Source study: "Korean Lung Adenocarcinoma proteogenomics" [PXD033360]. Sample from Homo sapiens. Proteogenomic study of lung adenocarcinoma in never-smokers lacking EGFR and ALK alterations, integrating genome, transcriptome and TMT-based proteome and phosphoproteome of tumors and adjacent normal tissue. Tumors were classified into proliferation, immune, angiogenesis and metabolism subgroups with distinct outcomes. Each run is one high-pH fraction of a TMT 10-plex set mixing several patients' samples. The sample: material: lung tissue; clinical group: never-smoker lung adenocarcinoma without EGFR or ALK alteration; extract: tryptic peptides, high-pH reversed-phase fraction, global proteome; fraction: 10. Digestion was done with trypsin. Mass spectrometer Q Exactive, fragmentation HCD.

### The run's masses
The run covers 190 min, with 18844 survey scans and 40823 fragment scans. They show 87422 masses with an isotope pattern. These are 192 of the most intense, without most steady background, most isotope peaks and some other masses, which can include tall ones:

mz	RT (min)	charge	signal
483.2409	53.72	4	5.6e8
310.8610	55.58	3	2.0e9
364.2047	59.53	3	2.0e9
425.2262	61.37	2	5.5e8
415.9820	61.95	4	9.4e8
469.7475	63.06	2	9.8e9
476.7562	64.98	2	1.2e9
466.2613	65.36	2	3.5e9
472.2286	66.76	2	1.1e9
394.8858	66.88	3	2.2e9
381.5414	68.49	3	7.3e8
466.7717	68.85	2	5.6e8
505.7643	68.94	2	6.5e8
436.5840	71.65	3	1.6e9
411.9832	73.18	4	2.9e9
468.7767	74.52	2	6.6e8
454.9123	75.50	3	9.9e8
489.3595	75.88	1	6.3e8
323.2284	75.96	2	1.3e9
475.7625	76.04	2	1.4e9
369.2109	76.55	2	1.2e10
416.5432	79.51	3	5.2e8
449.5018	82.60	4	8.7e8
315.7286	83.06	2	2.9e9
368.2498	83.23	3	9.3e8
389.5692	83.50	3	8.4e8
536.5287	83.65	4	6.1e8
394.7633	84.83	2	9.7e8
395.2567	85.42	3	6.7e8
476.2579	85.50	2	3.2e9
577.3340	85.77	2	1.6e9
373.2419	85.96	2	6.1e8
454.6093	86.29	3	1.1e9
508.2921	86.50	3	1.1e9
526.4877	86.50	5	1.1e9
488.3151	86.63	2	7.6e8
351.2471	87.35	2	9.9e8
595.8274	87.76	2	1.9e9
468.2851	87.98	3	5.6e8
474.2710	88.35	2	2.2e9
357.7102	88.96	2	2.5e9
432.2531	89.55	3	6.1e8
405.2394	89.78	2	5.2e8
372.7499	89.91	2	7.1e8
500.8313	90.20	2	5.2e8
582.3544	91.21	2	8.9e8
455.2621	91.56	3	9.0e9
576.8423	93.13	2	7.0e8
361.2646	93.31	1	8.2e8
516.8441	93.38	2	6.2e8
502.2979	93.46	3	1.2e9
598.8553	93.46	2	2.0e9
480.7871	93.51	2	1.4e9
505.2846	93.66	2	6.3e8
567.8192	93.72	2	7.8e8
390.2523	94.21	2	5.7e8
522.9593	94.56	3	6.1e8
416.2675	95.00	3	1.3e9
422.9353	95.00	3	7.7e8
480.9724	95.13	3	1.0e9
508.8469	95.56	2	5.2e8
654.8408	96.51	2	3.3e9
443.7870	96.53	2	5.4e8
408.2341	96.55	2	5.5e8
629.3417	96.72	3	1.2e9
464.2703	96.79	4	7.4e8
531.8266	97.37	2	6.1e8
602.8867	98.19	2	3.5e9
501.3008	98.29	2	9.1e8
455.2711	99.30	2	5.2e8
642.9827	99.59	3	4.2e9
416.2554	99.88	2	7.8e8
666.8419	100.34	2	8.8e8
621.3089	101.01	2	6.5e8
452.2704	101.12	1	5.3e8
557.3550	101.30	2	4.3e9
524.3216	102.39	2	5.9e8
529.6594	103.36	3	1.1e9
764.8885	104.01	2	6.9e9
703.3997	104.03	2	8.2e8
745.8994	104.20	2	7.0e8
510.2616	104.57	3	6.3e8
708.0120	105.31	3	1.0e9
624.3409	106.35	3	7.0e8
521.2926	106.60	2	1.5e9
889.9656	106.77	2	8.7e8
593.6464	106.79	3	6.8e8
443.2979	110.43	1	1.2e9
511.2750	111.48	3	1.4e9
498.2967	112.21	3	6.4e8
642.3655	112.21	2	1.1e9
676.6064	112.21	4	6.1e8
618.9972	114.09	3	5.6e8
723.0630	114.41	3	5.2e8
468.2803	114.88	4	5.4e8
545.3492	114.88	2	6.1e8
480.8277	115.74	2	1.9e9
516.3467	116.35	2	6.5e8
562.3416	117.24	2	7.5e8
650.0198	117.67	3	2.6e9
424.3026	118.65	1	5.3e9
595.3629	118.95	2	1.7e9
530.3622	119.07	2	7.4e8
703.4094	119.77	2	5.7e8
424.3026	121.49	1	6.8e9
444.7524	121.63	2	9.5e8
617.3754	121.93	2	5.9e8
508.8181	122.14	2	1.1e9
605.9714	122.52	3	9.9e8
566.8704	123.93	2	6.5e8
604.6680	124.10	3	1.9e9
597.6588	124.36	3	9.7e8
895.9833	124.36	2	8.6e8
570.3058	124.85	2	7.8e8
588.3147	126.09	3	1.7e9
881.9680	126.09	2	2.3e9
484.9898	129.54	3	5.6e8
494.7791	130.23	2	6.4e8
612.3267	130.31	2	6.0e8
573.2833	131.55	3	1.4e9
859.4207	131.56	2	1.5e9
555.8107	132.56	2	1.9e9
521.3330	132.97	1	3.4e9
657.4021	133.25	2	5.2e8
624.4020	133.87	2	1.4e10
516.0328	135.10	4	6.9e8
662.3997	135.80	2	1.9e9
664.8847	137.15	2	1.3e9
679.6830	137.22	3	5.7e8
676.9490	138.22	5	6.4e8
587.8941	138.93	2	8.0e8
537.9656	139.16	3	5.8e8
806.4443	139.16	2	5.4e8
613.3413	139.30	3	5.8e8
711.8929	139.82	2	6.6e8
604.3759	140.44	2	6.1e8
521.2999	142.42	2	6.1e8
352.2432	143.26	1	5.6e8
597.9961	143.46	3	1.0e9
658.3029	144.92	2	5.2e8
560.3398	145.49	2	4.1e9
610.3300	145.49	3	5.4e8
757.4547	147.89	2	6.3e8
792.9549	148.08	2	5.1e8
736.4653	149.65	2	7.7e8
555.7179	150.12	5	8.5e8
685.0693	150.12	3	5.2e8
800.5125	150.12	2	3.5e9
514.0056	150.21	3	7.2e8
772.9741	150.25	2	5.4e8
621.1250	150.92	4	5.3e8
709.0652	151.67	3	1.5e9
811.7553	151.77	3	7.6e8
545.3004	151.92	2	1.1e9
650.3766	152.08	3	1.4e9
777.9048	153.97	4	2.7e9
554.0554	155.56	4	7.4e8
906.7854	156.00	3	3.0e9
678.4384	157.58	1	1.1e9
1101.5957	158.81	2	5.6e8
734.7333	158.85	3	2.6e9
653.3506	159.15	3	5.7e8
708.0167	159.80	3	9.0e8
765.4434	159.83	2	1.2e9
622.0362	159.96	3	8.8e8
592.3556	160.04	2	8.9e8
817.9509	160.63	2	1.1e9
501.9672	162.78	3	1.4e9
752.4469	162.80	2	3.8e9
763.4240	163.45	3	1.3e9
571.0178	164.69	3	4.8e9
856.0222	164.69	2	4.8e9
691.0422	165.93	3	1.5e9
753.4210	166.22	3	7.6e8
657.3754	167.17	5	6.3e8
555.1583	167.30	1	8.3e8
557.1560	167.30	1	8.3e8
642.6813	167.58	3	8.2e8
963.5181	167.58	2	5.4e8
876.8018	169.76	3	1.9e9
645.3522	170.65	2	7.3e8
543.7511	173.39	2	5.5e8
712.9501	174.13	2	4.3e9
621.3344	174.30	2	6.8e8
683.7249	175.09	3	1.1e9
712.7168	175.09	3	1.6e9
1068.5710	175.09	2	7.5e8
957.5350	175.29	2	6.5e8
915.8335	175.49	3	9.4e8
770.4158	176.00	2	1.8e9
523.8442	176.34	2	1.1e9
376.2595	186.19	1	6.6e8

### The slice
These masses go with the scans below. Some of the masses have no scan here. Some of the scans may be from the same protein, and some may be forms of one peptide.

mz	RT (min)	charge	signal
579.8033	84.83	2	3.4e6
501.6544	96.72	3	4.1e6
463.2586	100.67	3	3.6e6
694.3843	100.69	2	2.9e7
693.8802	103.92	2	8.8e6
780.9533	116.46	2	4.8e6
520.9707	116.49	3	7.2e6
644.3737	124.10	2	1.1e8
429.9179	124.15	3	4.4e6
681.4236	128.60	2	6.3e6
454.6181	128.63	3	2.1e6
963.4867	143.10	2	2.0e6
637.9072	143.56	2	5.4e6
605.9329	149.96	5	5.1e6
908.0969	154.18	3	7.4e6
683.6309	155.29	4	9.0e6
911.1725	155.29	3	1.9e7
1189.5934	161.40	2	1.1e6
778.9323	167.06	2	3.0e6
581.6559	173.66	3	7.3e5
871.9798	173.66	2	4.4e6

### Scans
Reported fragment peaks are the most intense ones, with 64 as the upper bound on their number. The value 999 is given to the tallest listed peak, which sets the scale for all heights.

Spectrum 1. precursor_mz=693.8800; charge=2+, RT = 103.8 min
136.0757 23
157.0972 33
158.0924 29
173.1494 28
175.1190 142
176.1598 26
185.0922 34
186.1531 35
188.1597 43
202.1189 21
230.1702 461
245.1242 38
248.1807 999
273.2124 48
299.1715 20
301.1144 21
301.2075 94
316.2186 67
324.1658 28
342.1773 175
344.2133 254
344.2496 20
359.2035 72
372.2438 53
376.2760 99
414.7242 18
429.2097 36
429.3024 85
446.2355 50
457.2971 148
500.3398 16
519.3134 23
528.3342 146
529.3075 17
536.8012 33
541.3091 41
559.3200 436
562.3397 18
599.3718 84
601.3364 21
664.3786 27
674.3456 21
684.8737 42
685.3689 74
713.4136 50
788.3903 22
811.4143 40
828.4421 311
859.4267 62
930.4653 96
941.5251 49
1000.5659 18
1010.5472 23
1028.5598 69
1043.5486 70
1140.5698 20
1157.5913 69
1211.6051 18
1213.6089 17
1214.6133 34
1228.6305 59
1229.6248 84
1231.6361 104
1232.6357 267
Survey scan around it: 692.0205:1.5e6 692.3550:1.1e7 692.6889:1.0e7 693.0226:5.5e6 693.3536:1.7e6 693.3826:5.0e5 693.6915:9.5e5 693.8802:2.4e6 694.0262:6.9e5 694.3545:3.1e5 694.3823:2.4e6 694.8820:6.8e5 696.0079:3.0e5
Proposed sequence: [TMT6plex]-NLAANDLSPSR
Assignment confidence: almost certain
Fragment ions: int. SP-CO 157.0972, y_1-NH3 158.0924, y_1 175.1190, int. SP 185.0922, tag ion 230.1702, y_2-NH3 245.1242, int. AND 301.1144, a_1 316.2186, y_3-NH3 342.1773, b_1 344.2133, y_3 359.2035, y_4-NH3 429.2097, a_2 429.3024, y_4 446.2355, b_2 457.2971, a_3 500.3398, b_3 528.3342, y_5-H2O 541.3091, y_5 559.3200, b_4 599.3718, y_6 674.3456, p-H2O^2 684.8737, p-NH3^2 685.3689, b_5 713.4136, y_7 788.3903, b_6-NH3 811.4143, b_6 828.4421, y_8 859.4267, y_9 930.4653, b_7 941.5251, a_8 1000.5659, b_8-H2O 1010.5472, b_8 1028.5598, y_10 1043.5486

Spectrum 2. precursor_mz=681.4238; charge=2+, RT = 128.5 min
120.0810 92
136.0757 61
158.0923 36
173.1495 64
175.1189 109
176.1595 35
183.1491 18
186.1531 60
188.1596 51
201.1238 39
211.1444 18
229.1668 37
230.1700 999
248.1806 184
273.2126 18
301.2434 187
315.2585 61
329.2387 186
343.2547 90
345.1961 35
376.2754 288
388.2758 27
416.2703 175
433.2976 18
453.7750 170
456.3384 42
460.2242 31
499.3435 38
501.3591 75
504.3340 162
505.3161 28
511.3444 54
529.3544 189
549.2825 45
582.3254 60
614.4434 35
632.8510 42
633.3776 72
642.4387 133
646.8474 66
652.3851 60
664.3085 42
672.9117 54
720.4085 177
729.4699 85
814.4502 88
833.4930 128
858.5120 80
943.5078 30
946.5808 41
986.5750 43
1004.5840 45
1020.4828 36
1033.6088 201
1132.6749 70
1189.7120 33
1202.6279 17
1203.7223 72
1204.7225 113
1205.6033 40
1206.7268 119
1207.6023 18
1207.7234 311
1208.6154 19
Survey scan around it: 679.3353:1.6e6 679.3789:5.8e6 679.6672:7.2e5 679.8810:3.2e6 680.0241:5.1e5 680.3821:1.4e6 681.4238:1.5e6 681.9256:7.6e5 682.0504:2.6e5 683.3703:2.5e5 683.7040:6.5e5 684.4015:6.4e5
Proposed sequence: [TMT6plex]-VSLLSEQK[TMT6plex]
Assignment confidence: almost certain
Fragment ions: tag ion 230.1700, a_1 301.2434, b_1 329.2387, y_1 376.2754, a_2 388.2758, b_2 416.2703, a_3 501.3591, y_2 504.3340, b_3-H2O 511.3444, b_3 529.3544, a_4 614.4434, y_3 633.3776, b_4 642.4387, p-NH3^2 672.9117, y_4 720.4085, b_5 729.4699, y_5 833.4930, b_6 858.5120, y_6 946.5808, b_7 986.5750, y_7 1033.6088

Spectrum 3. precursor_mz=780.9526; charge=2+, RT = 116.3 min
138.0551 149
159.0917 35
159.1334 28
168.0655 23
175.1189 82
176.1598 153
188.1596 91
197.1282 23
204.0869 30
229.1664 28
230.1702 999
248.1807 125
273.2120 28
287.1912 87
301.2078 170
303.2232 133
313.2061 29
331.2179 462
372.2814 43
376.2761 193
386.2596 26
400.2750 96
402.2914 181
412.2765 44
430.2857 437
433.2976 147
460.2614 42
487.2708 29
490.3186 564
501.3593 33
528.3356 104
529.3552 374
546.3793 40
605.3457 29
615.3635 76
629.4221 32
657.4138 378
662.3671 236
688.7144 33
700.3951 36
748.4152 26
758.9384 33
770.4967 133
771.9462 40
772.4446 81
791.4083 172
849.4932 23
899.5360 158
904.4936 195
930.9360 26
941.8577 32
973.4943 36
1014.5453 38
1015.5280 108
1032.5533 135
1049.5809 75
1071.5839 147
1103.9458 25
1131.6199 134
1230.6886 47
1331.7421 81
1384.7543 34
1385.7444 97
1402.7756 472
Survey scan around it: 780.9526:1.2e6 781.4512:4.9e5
Proposed sequence: [TMT6plex]-TVVQLEGDNK[TMT6plex]
Assignment confidence: almost certain
Fragment ions: tag ion 230.1702, a_1 303.2232, b_1 331.2179, y_1 376.2761, a_2 402.2914, b_2-H2O 412.2765, b_2 430.2857, y_2 490.3186, a_3 501.3593, b_3 529.3552, y_3 605.3457, a_4 629.4221, b_4 657.4138, y_4 662.3671, b_5 770.4967, p-H2O^2 771.9462, p-NH3^2 772.4446, y_5 791.4083, b_6 899.5360, y_6 904.4936, y_7-H2O 1014.5453, y_7-NH3 1015.5280, y_7 1032.5533, b_8 1071.5839, y_8 1131.6199, y_9 1230.6886

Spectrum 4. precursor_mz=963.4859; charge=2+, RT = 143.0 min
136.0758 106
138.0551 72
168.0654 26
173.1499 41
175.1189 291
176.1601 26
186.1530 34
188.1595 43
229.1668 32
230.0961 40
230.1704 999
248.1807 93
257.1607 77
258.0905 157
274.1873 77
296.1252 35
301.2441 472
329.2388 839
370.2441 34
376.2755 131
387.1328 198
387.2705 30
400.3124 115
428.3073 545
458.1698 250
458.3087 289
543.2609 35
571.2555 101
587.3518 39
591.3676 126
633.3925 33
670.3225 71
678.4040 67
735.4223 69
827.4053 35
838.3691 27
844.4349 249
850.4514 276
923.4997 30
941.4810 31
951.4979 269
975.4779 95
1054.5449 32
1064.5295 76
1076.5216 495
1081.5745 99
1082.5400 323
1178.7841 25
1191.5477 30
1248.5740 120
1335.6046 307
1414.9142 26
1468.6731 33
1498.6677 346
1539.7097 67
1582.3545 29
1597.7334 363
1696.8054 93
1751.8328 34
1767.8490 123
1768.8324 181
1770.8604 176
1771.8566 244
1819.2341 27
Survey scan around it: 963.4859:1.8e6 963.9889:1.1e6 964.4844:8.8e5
Proposed sequence: [TMT6plex]-VVYSGDTMPC[Carbamidomethyl]EALVR
Assignment confidence: almost certain
Fragment ions: immonium Y 136.0758, y_1 175.1189, int. PC[Carbamidomethyl]-CO 230.0961, tag ion 230.1704, y_2-NH3 257.1607, int. PC[Carbamidomethyl] 258.0905, y_2 274.1873, a_1 301.2441, b_1 329.2388, y_3-NH3 370.2441, int. PC[Carbamidomethyl]E 387.1328, y_3 387.2705, a_2 400.3124, b_2 428.3073, int. PC[Carbamidomethyl]EA 458.1698, y_4 458.3087, int. PC[Carbamidomethyl]EAL 571.2555, y_5 587.3518, b_3 591.3676, int. PC[Carbamidomethyl]EALV 670.3225, b_4 678.4040, b_5 735.4223, y_7-NH3 827.4053, y_7 844.4349, b_6 850.4514, a_7 923.4997, b_7 951.4979, y_8 975.4779, a_8 1054.5449, b_8-H2O 1064.5295, y_9 1076.5216, b_8 1082.5400, y_10 1191.5477, y_11 1248.5740, y_12 1335.6046, b_11 1468.6731, y_13 1498.6677, b_12 1539.7097, y_14 1597.7334

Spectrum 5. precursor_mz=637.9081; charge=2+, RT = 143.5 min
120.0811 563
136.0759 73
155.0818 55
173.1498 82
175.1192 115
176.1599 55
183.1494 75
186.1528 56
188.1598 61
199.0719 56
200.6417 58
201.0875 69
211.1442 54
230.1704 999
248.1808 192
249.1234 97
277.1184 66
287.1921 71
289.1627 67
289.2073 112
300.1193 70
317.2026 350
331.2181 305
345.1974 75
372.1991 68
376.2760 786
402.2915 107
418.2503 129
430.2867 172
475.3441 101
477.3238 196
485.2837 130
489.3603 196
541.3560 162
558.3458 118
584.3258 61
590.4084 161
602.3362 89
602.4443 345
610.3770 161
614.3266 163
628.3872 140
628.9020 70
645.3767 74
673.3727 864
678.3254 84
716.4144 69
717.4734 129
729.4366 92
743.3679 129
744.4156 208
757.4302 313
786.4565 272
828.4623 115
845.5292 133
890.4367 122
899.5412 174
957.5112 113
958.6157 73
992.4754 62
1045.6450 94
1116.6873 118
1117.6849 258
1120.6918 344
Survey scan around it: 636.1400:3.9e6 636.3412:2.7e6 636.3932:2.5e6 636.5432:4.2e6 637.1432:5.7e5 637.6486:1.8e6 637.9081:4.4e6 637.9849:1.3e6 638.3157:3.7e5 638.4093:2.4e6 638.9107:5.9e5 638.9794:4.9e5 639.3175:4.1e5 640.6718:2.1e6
Proposed sequence: [TMT6plex]-SIQDLIK[TMT6plex]
Assignment confidence: almost certain
Fragment ions: tag ion 230.1704, a_1 289.2073, b_1 317.2026, y_1 376.2760, a_2 402.2915, b_2 430.2867, y_2 489.3603, b_3 558.3458, y_3 602.4443, p-H2O^2 628.9020, a_4 645.3767, b_4 673.3727, y_4 717.4734, b_5 786.4565, y_5 845.5292, b_6 899.5412, y_6 958.6157

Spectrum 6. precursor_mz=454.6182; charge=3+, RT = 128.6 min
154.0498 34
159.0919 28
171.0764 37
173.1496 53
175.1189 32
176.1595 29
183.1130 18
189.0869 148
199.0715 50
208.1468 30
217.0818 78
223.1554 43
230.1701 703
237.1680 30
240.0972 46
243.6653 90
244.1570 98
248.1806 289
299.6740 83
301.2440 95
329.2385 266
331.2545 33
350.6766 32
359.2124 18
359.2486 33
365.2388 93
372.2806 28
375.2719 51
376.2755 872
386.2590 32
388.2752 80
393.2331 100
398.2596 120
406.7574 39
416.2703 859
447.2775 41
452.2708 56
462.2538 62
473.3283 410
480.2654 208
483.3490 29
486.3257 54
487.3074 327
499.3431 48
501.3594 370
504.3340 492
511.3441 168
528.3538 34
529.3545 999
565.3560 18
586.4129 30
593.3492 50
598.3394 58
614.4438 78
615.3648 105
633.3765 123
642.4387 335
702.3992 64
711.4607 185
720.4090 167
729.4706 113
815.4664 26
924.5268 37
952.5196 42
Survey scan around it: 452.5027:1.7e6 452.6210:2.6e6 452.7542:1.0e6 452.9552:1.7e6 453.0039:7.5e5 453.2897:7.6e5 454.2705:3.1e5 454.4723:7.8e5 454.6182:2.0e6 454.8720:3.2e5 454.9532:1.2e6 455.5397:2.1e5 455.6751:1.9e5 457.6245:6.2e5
Same neutral mass as scan 2, at another charge and at about the same time. Shared peaks include that scan's b_2, b_3, b_4, b_5, y_1, y_2, y_3 and y_4.
Proposed sequence: [TMT6plex]-VSLLSEQK[TMT6plex]
Assignment confidence: almost certain
Fragment ions: int. SE-CO 189.0869, int. SE-H2O 199.0715, int. SE 217.0818, tag ion 230.1701, y_2-NH3^2 244.1570, a_1 301.2440, b_1 329.2385, y_1-NH3 359.2486, y_1 376.2755, a_2 388.2752, b_2-H2O 398.2596, b_2 416.2703, y_2-H2O 486.3257, y_2-NH3 487.3074, a_3 501.3594, y_2 504.3340, b_3-H2O 511.3441, b_3 529.3545, a_4 614.4438, y_3-H2O 615.3648, y_3 633.3765, b_4 642.4387, y_4-H2O 702.3992, b_5-H2O 711.4607, y_4 720.4090, b_5 729.4706

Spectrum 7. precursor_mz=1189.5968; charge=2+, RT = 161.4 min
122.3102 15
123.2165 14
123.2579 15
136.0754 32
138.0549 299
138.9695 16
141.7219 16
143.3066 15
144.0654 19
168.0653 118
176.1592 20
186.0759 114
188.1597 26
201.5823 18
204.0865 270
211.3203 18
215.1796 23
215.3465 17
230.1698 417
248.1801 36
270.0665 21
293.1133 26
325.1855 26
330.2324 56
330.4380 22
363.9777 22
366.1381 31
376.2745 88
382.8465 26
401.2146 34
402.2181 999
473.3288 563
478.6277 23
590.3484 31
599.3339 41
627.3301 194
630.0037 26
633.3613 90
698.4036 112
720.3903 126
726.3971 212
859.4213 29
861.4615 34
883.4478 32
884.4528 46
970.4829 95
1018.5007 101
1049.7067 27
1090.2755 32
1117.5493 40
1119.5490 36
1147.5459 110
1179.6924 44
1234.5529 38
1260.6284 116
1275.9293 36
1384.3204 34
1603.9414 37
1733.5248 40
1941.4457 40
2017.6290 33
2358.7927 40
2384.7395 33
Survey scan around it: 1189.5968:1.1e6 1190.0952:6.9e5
Proposed sequence: not identified

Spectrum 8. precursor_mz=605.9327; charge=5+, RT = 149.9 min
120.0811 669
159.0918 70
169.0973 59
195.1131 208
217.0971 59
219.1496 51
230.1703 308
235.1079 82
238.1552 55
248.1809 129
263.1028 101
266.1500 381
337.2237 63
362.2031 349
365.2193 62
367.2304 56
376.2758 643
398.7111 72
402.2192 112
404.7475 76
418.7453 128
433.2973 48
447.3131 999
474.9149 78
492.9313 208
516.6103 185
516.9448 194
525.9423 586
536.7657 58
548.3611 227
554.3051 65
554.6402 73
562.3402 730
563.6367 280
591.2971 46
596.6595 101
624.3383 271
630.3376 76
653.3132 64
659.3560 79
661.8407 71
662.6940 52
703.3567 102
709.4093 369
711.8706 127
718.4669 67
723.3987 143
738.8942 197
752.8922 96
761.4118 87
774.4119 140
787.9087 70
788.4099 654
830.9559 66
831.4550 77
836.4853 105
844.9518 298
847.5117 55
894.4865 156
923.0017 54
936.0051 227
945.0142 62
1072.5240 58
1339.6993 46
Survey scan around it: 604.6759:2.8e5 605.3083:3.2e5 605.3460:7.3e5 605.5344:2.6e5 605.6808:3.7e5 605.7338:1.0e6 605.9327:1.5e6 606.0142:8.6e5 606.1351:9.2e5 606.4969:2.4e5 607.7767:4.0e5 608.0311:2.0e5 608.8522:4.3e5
Proposed sequence: [TMT6plex]-GDLSGHFEHLM[Oxidation]VALVTPPAVFDAK[TMT6plex]
Assignment confidence: highly likely
Fragment ions: immonium F 120.0811, tag ion 230.1703, int. PPA 266.1500, int. PPAV 365.2193, y_1 376.2758, b_6^2 398.7111, b_2 402.2192, y_2 447.3131, b_8^2 536.7657, y_3 562.3402, b_5 659.3560, b_10^2 661.8407, y_4 709.4093, b_8 1072.5240

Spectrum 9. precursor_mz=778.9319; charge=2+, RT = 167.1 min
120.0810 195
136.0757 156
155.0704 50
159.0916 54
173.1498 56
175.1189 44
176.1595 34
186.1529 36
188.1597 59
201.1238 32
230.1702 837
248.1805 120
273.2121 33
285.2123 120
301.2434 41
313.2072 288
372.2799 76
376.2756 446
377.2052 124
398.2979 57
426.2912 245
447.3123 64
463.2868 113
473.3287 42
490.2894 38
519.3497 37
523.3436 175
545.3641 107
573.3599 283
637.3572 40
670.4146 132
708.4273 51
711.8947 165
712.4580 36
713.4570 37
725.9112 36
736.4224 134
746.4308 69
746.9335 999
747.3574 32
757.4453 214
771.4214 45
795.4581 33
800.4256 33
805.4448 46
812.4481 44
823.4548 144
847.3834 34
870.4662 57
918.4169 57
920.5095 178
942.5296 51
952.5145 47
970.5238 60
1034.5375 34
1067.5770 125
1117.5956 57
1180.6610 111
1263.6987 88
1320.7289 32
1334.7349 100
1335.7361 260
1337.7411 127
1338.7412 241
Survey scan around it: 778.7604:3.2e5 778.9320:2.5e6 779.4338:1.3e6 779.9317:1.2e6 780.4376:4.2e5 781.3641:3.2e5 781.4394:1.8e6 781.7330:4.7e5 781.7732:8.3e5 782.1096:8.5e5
Proposed sequence: [TMT6plex]-M[Oxidation]LFYSFFK[TMT6plex]
Assignment confidence: almost certain
Fragment ions: immonium F 120.0810, immonium Y 136.0757, tag ion 230.1702, y_1 376.2756, b_1 377.2052, b_2-CH4SO 426.2912, b_2 490.2894, y_2 523.3436, b_3-CH4SO 573.3599, b_3 637.3572, y_3 670.4146, b_4-CH4SO 736.4224, p-CH4SO^2 746.9335, y_4 757.4453, b_4 800.4256, b_5-CH4SO 823.4548, y_5 920.5095, b_6-CH4SO 970.5238, y_6 1067.5770, b_7-CH4SO 1117.5956, y_7 1180.6610

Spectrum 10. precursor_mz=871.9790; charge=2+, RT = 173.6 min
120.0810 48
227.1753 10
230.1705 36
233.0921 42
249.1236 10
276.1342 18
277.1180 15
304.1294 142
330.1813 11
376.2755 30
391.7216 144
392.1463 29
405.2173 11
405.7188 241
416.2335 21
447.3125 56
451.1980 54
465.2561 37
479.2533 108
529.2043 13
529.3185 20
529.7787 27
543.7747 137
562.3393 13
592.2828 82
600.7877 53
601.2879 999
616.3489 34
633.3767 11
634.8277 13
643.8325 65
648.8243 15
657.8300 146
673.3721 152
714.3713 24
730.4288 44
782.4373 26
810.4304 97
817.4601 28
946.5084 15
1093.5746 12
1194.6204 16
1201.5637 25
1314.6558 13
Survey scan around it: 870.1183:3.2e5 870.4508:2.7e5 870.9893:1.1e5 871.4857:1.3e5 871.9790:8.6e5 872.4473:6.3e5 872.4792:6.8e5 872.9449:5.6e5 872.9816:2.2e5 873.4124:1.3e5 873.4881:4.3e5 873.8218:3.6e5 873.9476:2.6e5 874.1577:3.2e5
Proposed sequence: [TMT6plex]-GELSGHFEDLLLAI
Assignment confidence: almost certain
Fragment ions: immonium F 120.0810, int. LL 227.1753, tag ion 230.1705, int. FE-CO 249.1236, int. FE 277.1180, int. FED 392.1463, b_2 416.2335, b_7^2 479.2533, int. HFED 529.2043, b_3 529.3185, b_8^2 543.7747, b_9-H2O^2 592.2828, b_9^2 601.2879, b_4 616.3489, b_10-H2O^2 648.8243, b_10^2 657.8300, b_5 673.3721, b_11^2 714.3713, a_6 782.4373, b_6 810.4304, b_9 1201.5637, b_10 1314.6558

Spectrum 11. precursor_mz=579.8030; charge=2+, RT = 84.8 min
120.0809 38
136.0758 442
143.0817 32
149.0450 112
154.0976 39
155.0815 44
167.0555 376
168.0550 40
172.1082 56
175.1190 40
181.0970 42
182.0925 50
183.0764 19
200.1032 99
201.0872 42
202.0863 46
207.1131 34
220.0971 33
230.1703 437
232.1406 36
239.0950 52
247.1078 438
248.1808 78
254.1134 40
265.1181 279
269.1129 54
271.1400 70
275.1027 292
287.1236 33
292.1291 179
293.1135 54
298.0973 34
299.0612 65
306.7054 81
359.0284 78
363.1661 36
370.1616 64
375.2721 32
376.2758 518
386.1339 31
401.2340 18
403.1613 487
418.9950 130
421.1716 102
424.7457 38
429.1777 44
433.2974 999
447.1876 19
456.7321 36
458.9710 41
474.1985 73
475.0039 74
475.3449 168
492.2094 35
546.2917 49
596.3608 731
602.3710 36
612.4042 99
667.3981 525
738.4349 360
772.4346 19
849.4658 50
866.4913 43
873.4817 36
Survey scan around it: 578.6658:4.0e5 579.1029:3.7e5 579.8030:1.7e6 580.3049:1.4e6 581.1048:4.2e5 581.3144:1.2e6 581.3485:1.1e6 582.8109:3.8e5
Proposed sequence: EYQAAYGK[TMT6plex]
Assignment confidence: almost certain
Fragment ions: immonium Y 136.0758, int. AA 143.0817, int. QA-CO 172.1082, int. QA 200.1032, tag ion 230.1703, a_2 265.1181, int. QAA 271.1400, b_2-H2O 275.1027, int. YQ 292.1291, b_2 293.1135, int. YQA 363.1661, y_1 376.2758, b_3-H2O 403.1613, b_3 421.1716, y_2 433.2974, b_4-H2O 474.1985, b_4 492.2094, y_3 596.3608, y_4 667.3981, y_5 738.4349, y_6-NH3 849.4658, y_6 866.4913

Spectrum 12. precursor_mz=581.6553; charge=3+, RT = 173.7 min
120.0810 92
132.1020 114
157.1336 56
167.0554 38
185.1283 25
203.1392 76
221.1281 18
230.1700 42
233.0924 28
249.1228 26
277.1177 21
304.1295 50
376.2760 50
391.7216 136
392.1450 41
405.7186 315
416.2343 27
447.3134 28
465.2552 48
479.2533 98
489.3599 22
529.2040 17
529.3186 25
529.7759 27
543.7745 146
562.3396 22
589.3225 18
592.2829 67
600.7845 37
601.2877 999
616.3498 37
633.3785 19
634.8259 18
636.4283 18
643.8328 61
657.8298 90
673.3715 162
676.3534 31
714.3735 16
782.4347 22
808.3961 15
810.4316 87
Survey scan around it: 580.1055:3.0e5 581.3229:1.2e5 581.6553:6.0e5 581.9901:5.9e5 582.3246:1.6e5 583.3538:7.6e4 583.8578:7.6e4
The same neutral mass as scan 10, at another charge and at about the same time. Recurring here: that scan's b_4, b_5, b_6, b_7^2, b_8^2, b_9^2, b_10^2 and b_11^2.
Proposed sequence: [TMT6plex]-GELSGHFEDLLLAI
Assignment confidence: almost certain
Fragment ions: immonium F 120.0810, y_1 132.1020, y_2-H2O 185.1283, y_2 203.1392, tag ion 230.1700, int. FE-CO 249.1228, int. FE 277.1177, int. FED 392.1450, b_6^2 405.7186, b_2 416.2343, b_7^2 479.2533, int. HFED 529.2040, b_3 529.3186, b_8^2 543.7745, b_9-H2O^2 592.2829, b_9^2 601.2877, b_4 616.3498, b_10^2 657.8298, b_5 673.3715, b_11^2 714.3735, a_6 782.4347, b_6 810.4316

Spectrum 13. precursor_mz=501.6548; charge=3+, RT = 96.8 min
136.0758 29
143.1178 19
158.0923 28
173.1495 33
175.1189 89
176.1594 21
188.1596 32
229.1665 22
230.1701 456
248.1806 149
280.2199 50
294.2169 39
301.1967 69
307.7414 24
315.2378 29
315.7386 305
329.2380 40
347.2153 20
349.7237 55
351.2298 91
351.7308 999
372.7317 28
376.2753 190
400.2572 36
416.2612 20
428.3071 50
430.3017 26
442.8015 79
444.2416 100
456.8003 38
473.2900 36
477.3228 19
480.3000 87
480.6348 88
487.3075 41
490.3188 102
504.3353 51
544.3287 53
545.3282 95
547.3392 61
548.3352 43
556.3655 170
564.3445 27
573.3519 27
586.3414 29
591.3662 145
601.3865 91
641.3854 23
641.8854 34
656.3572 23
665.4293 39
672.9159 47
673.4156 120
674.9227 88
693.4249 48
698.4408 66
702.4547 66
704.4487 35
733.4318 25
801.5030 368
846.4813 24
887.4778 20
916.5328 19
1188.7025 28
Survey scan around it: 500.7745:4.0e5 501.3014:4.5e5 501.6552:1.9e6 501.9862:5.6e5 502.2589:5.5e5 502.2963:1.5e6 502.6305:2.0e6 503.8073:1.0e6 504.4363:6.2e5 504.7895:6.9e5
Proposed sequence: [TMT6plex]-K[TMT6plex]DPLTNK[TMT6plex]
Assignment confidence: almost certain
Fragment ions: tag ion 230.1701, b_1^2 294.2169, b_2^2 351.7308, y_1 376.2753, b_3^2 400.2572, b_4^2 456.8003, y_2-NH3 473.2900, y_2 490.3188, b_6^2 564.3445, y_3-H2O 573.3519, y_3 591.3662, b_2 702.4547, y_4 704.4487, y_5 801.5030, y_6 916.5328

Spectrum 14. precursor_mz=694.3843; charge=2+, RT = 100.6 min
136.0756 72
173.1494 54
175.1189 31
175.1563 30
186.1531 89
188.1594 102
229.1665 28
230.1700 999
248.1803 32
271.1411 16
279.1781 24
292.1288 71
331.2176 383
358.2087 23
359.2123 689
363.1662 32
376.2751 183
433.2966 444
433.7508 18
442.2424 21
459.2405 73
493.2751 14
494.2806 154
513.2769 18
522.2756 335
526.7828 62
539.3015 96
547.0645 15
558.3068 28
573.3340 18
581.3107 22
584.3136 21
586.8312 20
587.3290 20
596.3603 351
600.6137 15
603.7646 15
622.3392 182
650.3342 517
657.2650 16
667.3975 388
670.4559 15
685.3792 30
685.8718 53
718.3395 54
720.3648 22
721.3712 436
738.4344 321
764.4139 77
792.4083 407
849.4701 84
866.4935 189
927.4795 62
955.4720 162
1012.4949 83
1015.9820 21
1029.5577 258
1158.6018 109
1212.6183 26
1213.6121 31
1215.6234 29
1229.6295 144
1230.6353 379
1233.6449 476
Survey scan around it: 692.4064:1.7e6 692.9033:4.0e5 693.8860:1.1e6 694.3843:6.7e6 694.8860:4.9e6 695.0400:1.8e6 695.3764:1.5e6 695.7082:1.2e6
Relative to scan 11, the neutral mass is about 229.16 Da heavier. Shared peaks include scan 11's y_1, y_2, y_3, y_4, y_5 and y_6. Shifted by that mass: that scan's b_2 to 522.2756, b_3 to 650.3342, b_4 to 721.3712.
Proposed sequence: [TMT6plex]-EYQAAYGK[TMT6plex]
Assignment confidence: almost certain
Fragment ions: immonium Y 136.0756, tag ion 230.1700, int. QAA 271.1411, int. YQ 292.1288, a_1 331.2176, b_1 359.2123, int. YQA 363.1662, y_1 376.2751, y_2 433.2966, y_6^2 433.7508, a_2 494.2806, b_2 522.2756, y_3 596.3603, a_3 622.3392, b_3 650.3342, y_4 667.3975, p-H2O^2 685.3792, p-NH3^2 685.8718, b_4 721.3712, y_5 738.4344, a_5 764.4139, b_5 792.4083, y_6-NH3 849.4701, y_6 866.4935, a_6 927.4795, b_6 955.4720, b_7 1012.4949, y_7 1029.5577

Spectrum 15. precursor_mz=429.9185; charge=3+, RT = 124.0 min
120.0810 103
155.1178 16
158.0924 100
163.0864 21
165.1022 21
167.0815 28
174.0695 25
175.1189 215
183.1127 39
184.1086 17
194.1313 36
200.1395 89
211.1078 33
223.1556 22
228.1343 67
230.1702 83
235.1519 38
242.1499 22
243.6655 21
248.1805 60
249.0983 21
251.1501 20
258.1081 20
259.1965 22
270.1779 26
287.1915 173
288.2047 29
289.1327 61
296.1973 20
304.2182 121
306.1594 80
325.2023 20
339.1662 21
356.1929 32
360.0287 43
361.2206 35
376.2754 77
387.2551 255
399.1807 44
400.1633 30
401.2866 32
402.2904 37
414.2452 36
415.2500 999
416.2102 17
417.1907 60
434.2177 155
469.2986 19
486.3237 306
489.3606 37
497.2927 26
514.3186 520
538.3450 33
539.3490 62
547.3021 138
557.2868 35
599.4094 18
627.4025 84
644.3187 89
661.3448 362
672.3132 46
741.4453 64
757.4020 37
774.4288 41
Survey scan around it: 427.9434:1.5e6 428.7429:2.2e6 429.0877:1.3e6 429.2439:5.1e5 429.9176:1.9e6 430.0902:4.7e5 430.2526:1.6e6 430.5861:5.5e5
Proposed sequence: [TMT6plex]-GQVLNIQMR
Assignment confidence: almost certain
Fragment ions: y_1-NH3 158.0924, y_1 175.1189, int. QV-CO 200.1395, int. QV 228.1343, tag ion 230.1702, int. IQ 242.1499, a_1 259.1965, b_1 287.1915, y_2-NH3 289.1327, y_2 306.1594, int. NIQ 356.1929, a_2 387.2551, b_2 415.2500, y_3-H2O 416.2102, y_3-NH3 417.1907, y_3 434.2177, a_3 486.3237, b_3-NH3 497.2927, b_3 514.3186, y_4 547.3021, a_4 599.4094, b_4 627.4025, y_5-NH3 644.3187, y_5 661.3448, b_5 741.4453, y_6-NH3 757.4020, y_6 774.4288

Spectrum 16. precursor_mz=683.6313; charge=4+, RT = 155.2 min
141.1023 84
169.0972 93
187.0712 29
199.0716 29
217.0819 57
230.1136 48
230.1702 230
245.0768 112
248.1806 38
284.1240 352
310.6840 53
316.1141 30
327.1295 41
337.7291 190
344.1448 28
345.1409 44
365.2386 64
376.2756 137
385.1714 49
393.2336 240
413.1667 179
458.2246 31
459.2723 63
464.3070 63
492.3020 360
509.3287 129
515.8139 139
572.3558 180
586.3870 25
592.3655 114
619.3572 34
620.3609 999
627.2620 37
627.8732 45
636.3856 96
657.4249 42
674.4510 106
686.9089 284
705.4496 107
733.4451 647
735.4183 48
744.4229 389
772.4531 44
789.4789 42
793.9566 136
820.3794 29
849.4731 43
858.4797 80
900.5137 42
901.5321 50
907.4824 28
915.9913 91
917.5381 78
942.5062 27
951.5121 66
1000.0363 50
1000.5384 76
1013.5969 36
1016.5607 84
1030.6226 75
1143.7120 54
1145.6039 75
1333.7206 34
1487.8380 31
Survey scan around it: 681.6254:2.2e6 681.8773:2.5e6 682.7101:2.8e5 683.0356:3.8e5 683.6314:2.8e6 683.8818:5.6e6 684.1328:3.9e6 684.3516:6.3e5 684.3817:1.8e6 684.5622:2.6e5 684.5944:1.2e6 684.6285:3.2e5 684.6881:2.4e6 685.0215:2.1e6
Proposed sequence: [TMT6plex]-YVQLPADEVDTQLLQDAARK[TMT6plex]
Assignment confidence: almost certain
Fragment ions: int. PA-CO 141.1023, int. PA 169.0972, int. AD 187.0712, int. DT-H2O 199.0716, int. DT 217.0819, int. TQ 230.1136, tag ion 230.1702, int. DE 245.0768, int. PAD 284.1240, int. ADE 316.1141, int. DTQ-H2O 327.1295, y_4^2 337.7291, int. DEV 344.1448, int. DTQ 345.1409, a_1 365.2386, y_1 376.2756, b_1 393.2336, int. PADE 413.1667, int. DTQL 458.2246, y_6^2 459.2723, a_2 464.3070, b_2 492.3020, y_7^2 515.8139, y_8^2 572.3558, y_3-NH3 586.3870, a_3 592.3655, b_3 620.3609, int. PADEVD 627.2620, y_9-NH3^2 627.8732, y_9^2 636.3856, y_4-NH3 657.4249, y_4 674.4510, y_10^2 686.9089, a_4 705.4496, b_4 733.4451, y_11-H2O^2 735.4183, y_11^2 744.4229, y_5-NH3 772.4531, y_5 789.4789, y_12^2 793.9566, y_13-H2O^2 849.4731, y_13^2 858.4797, y_6-NH3 900.5137, b_6 901.5321, y_14-NH3^2 907.4824, y_14^2 915.9913, y_6 917.5381, y_15-H2O^2 942.5062, y_15^2 951.5121, y_16^2 1000.0363, y_16^2 iso1 1000.5384, y_7-NH3 1013.5969, b_7 1016.5607, y_7 1030.6226, y_8 1143.7120, b_8 1145.6039, y_11 1487.8380

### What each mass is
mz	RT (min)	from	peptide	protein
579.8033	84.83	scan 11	EYQAAYGK[TMT6plex]	ANXA3
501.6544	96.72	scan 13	[TMT6plex]-K[TMT6plex]DPLTNK[TMT6plex]	SH3KBP1
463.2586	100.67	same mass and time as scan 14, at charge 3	[TMT6plex]-EYQAAYGK[TMT6plex]	ANXA3
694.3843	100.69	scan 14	[TMT6plex]-EYQAAYGK[TMT6plex]	ANXA3
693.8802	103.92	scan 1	[TMT6plex]-NLAANDLSPSR	NSUN4
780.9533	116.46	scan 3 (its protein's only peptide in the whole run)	[TMT6plex]-TVVQLEGDNK[TMT6plex]	FABP1 (or a close relative) (rests on one peptide)
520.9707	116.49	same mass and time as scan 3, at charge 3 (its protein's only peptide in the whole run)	[TMT6plex]-TVVQLEGDNK[TMT6plex]	FABP1 (or a close relative) (rests on one peptide)
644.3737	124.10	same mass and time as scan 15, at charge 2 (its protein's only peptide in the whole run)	[TMT6plex]-GQVLNIQMR	SSB (rests on one peptide)
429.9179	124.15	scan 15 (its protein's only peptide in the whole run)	[TMT6plex]-GQVLNIQMR	SSB (rests on one peptide)
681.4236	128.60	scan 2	[TMT6plex]-VSLLSEQK[TMT6plex]	NSUN4
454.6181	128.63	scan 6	[TMT6plex]-VSLLSEQK[TMT6plex]	NSUN4
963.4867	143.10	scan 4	[TMT6plex]-VVYSGDTMPC[Carbamidomethyl]EALVR	ELAC2
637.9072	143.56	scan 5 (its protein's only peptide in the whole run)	[TMT6plex]-SIQDLIK[TMT6plex]	UBR3 (rests on one peptide)
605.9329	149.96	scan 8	[TMT6plex]-GDLSGHFEHLM[Oxidation]VALVTPPAVFDAK[TMT6plex]	ANXA3
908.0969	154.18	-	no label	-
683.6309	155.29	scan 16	[TMT6plex]-YVQLPADEVDTQLLQDAARK[TMT6plex]	LSM2
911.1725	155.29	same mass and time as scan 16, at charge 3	[TMT6plex]-YVQLPADEVDTQLLQDAARK[TMT6plex]	LSM2
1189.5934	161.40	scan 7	no label	-
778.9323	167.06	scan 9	[TMT6plex]-M[Oxidation]LFYSFFK[TMT6plex]	LSM2
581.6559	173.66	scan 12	[TMT6plex]-GELSGHFEDLLLAI	ANXA3
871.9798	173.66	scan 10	[TMT6plex]-GELSGHFEDLLLAI	ANXA3

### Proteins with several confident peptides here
- Scans 1, 2 and 6: 2 peptides of 5-cytosine rRNA methyltransferase NSUN4 (NSUN4, Q96CB9). These scans cover residues 65-72 and 199-209 of its 384 residues.
- Scans 8, 10, 11, 12 and 14: 3 peptides of Annexin A3 (ANXA3, P12429). These scans cover residues 59-66, 74-97 and 230-243 of its 323 residues.
- Scans 9 and 16: 2 peptides of U6 snRNA-associated Sm-like protein LSm2 (LSM2, Q9Y333). These scans cover residues 1-8 and 69-88 of its 95 residues.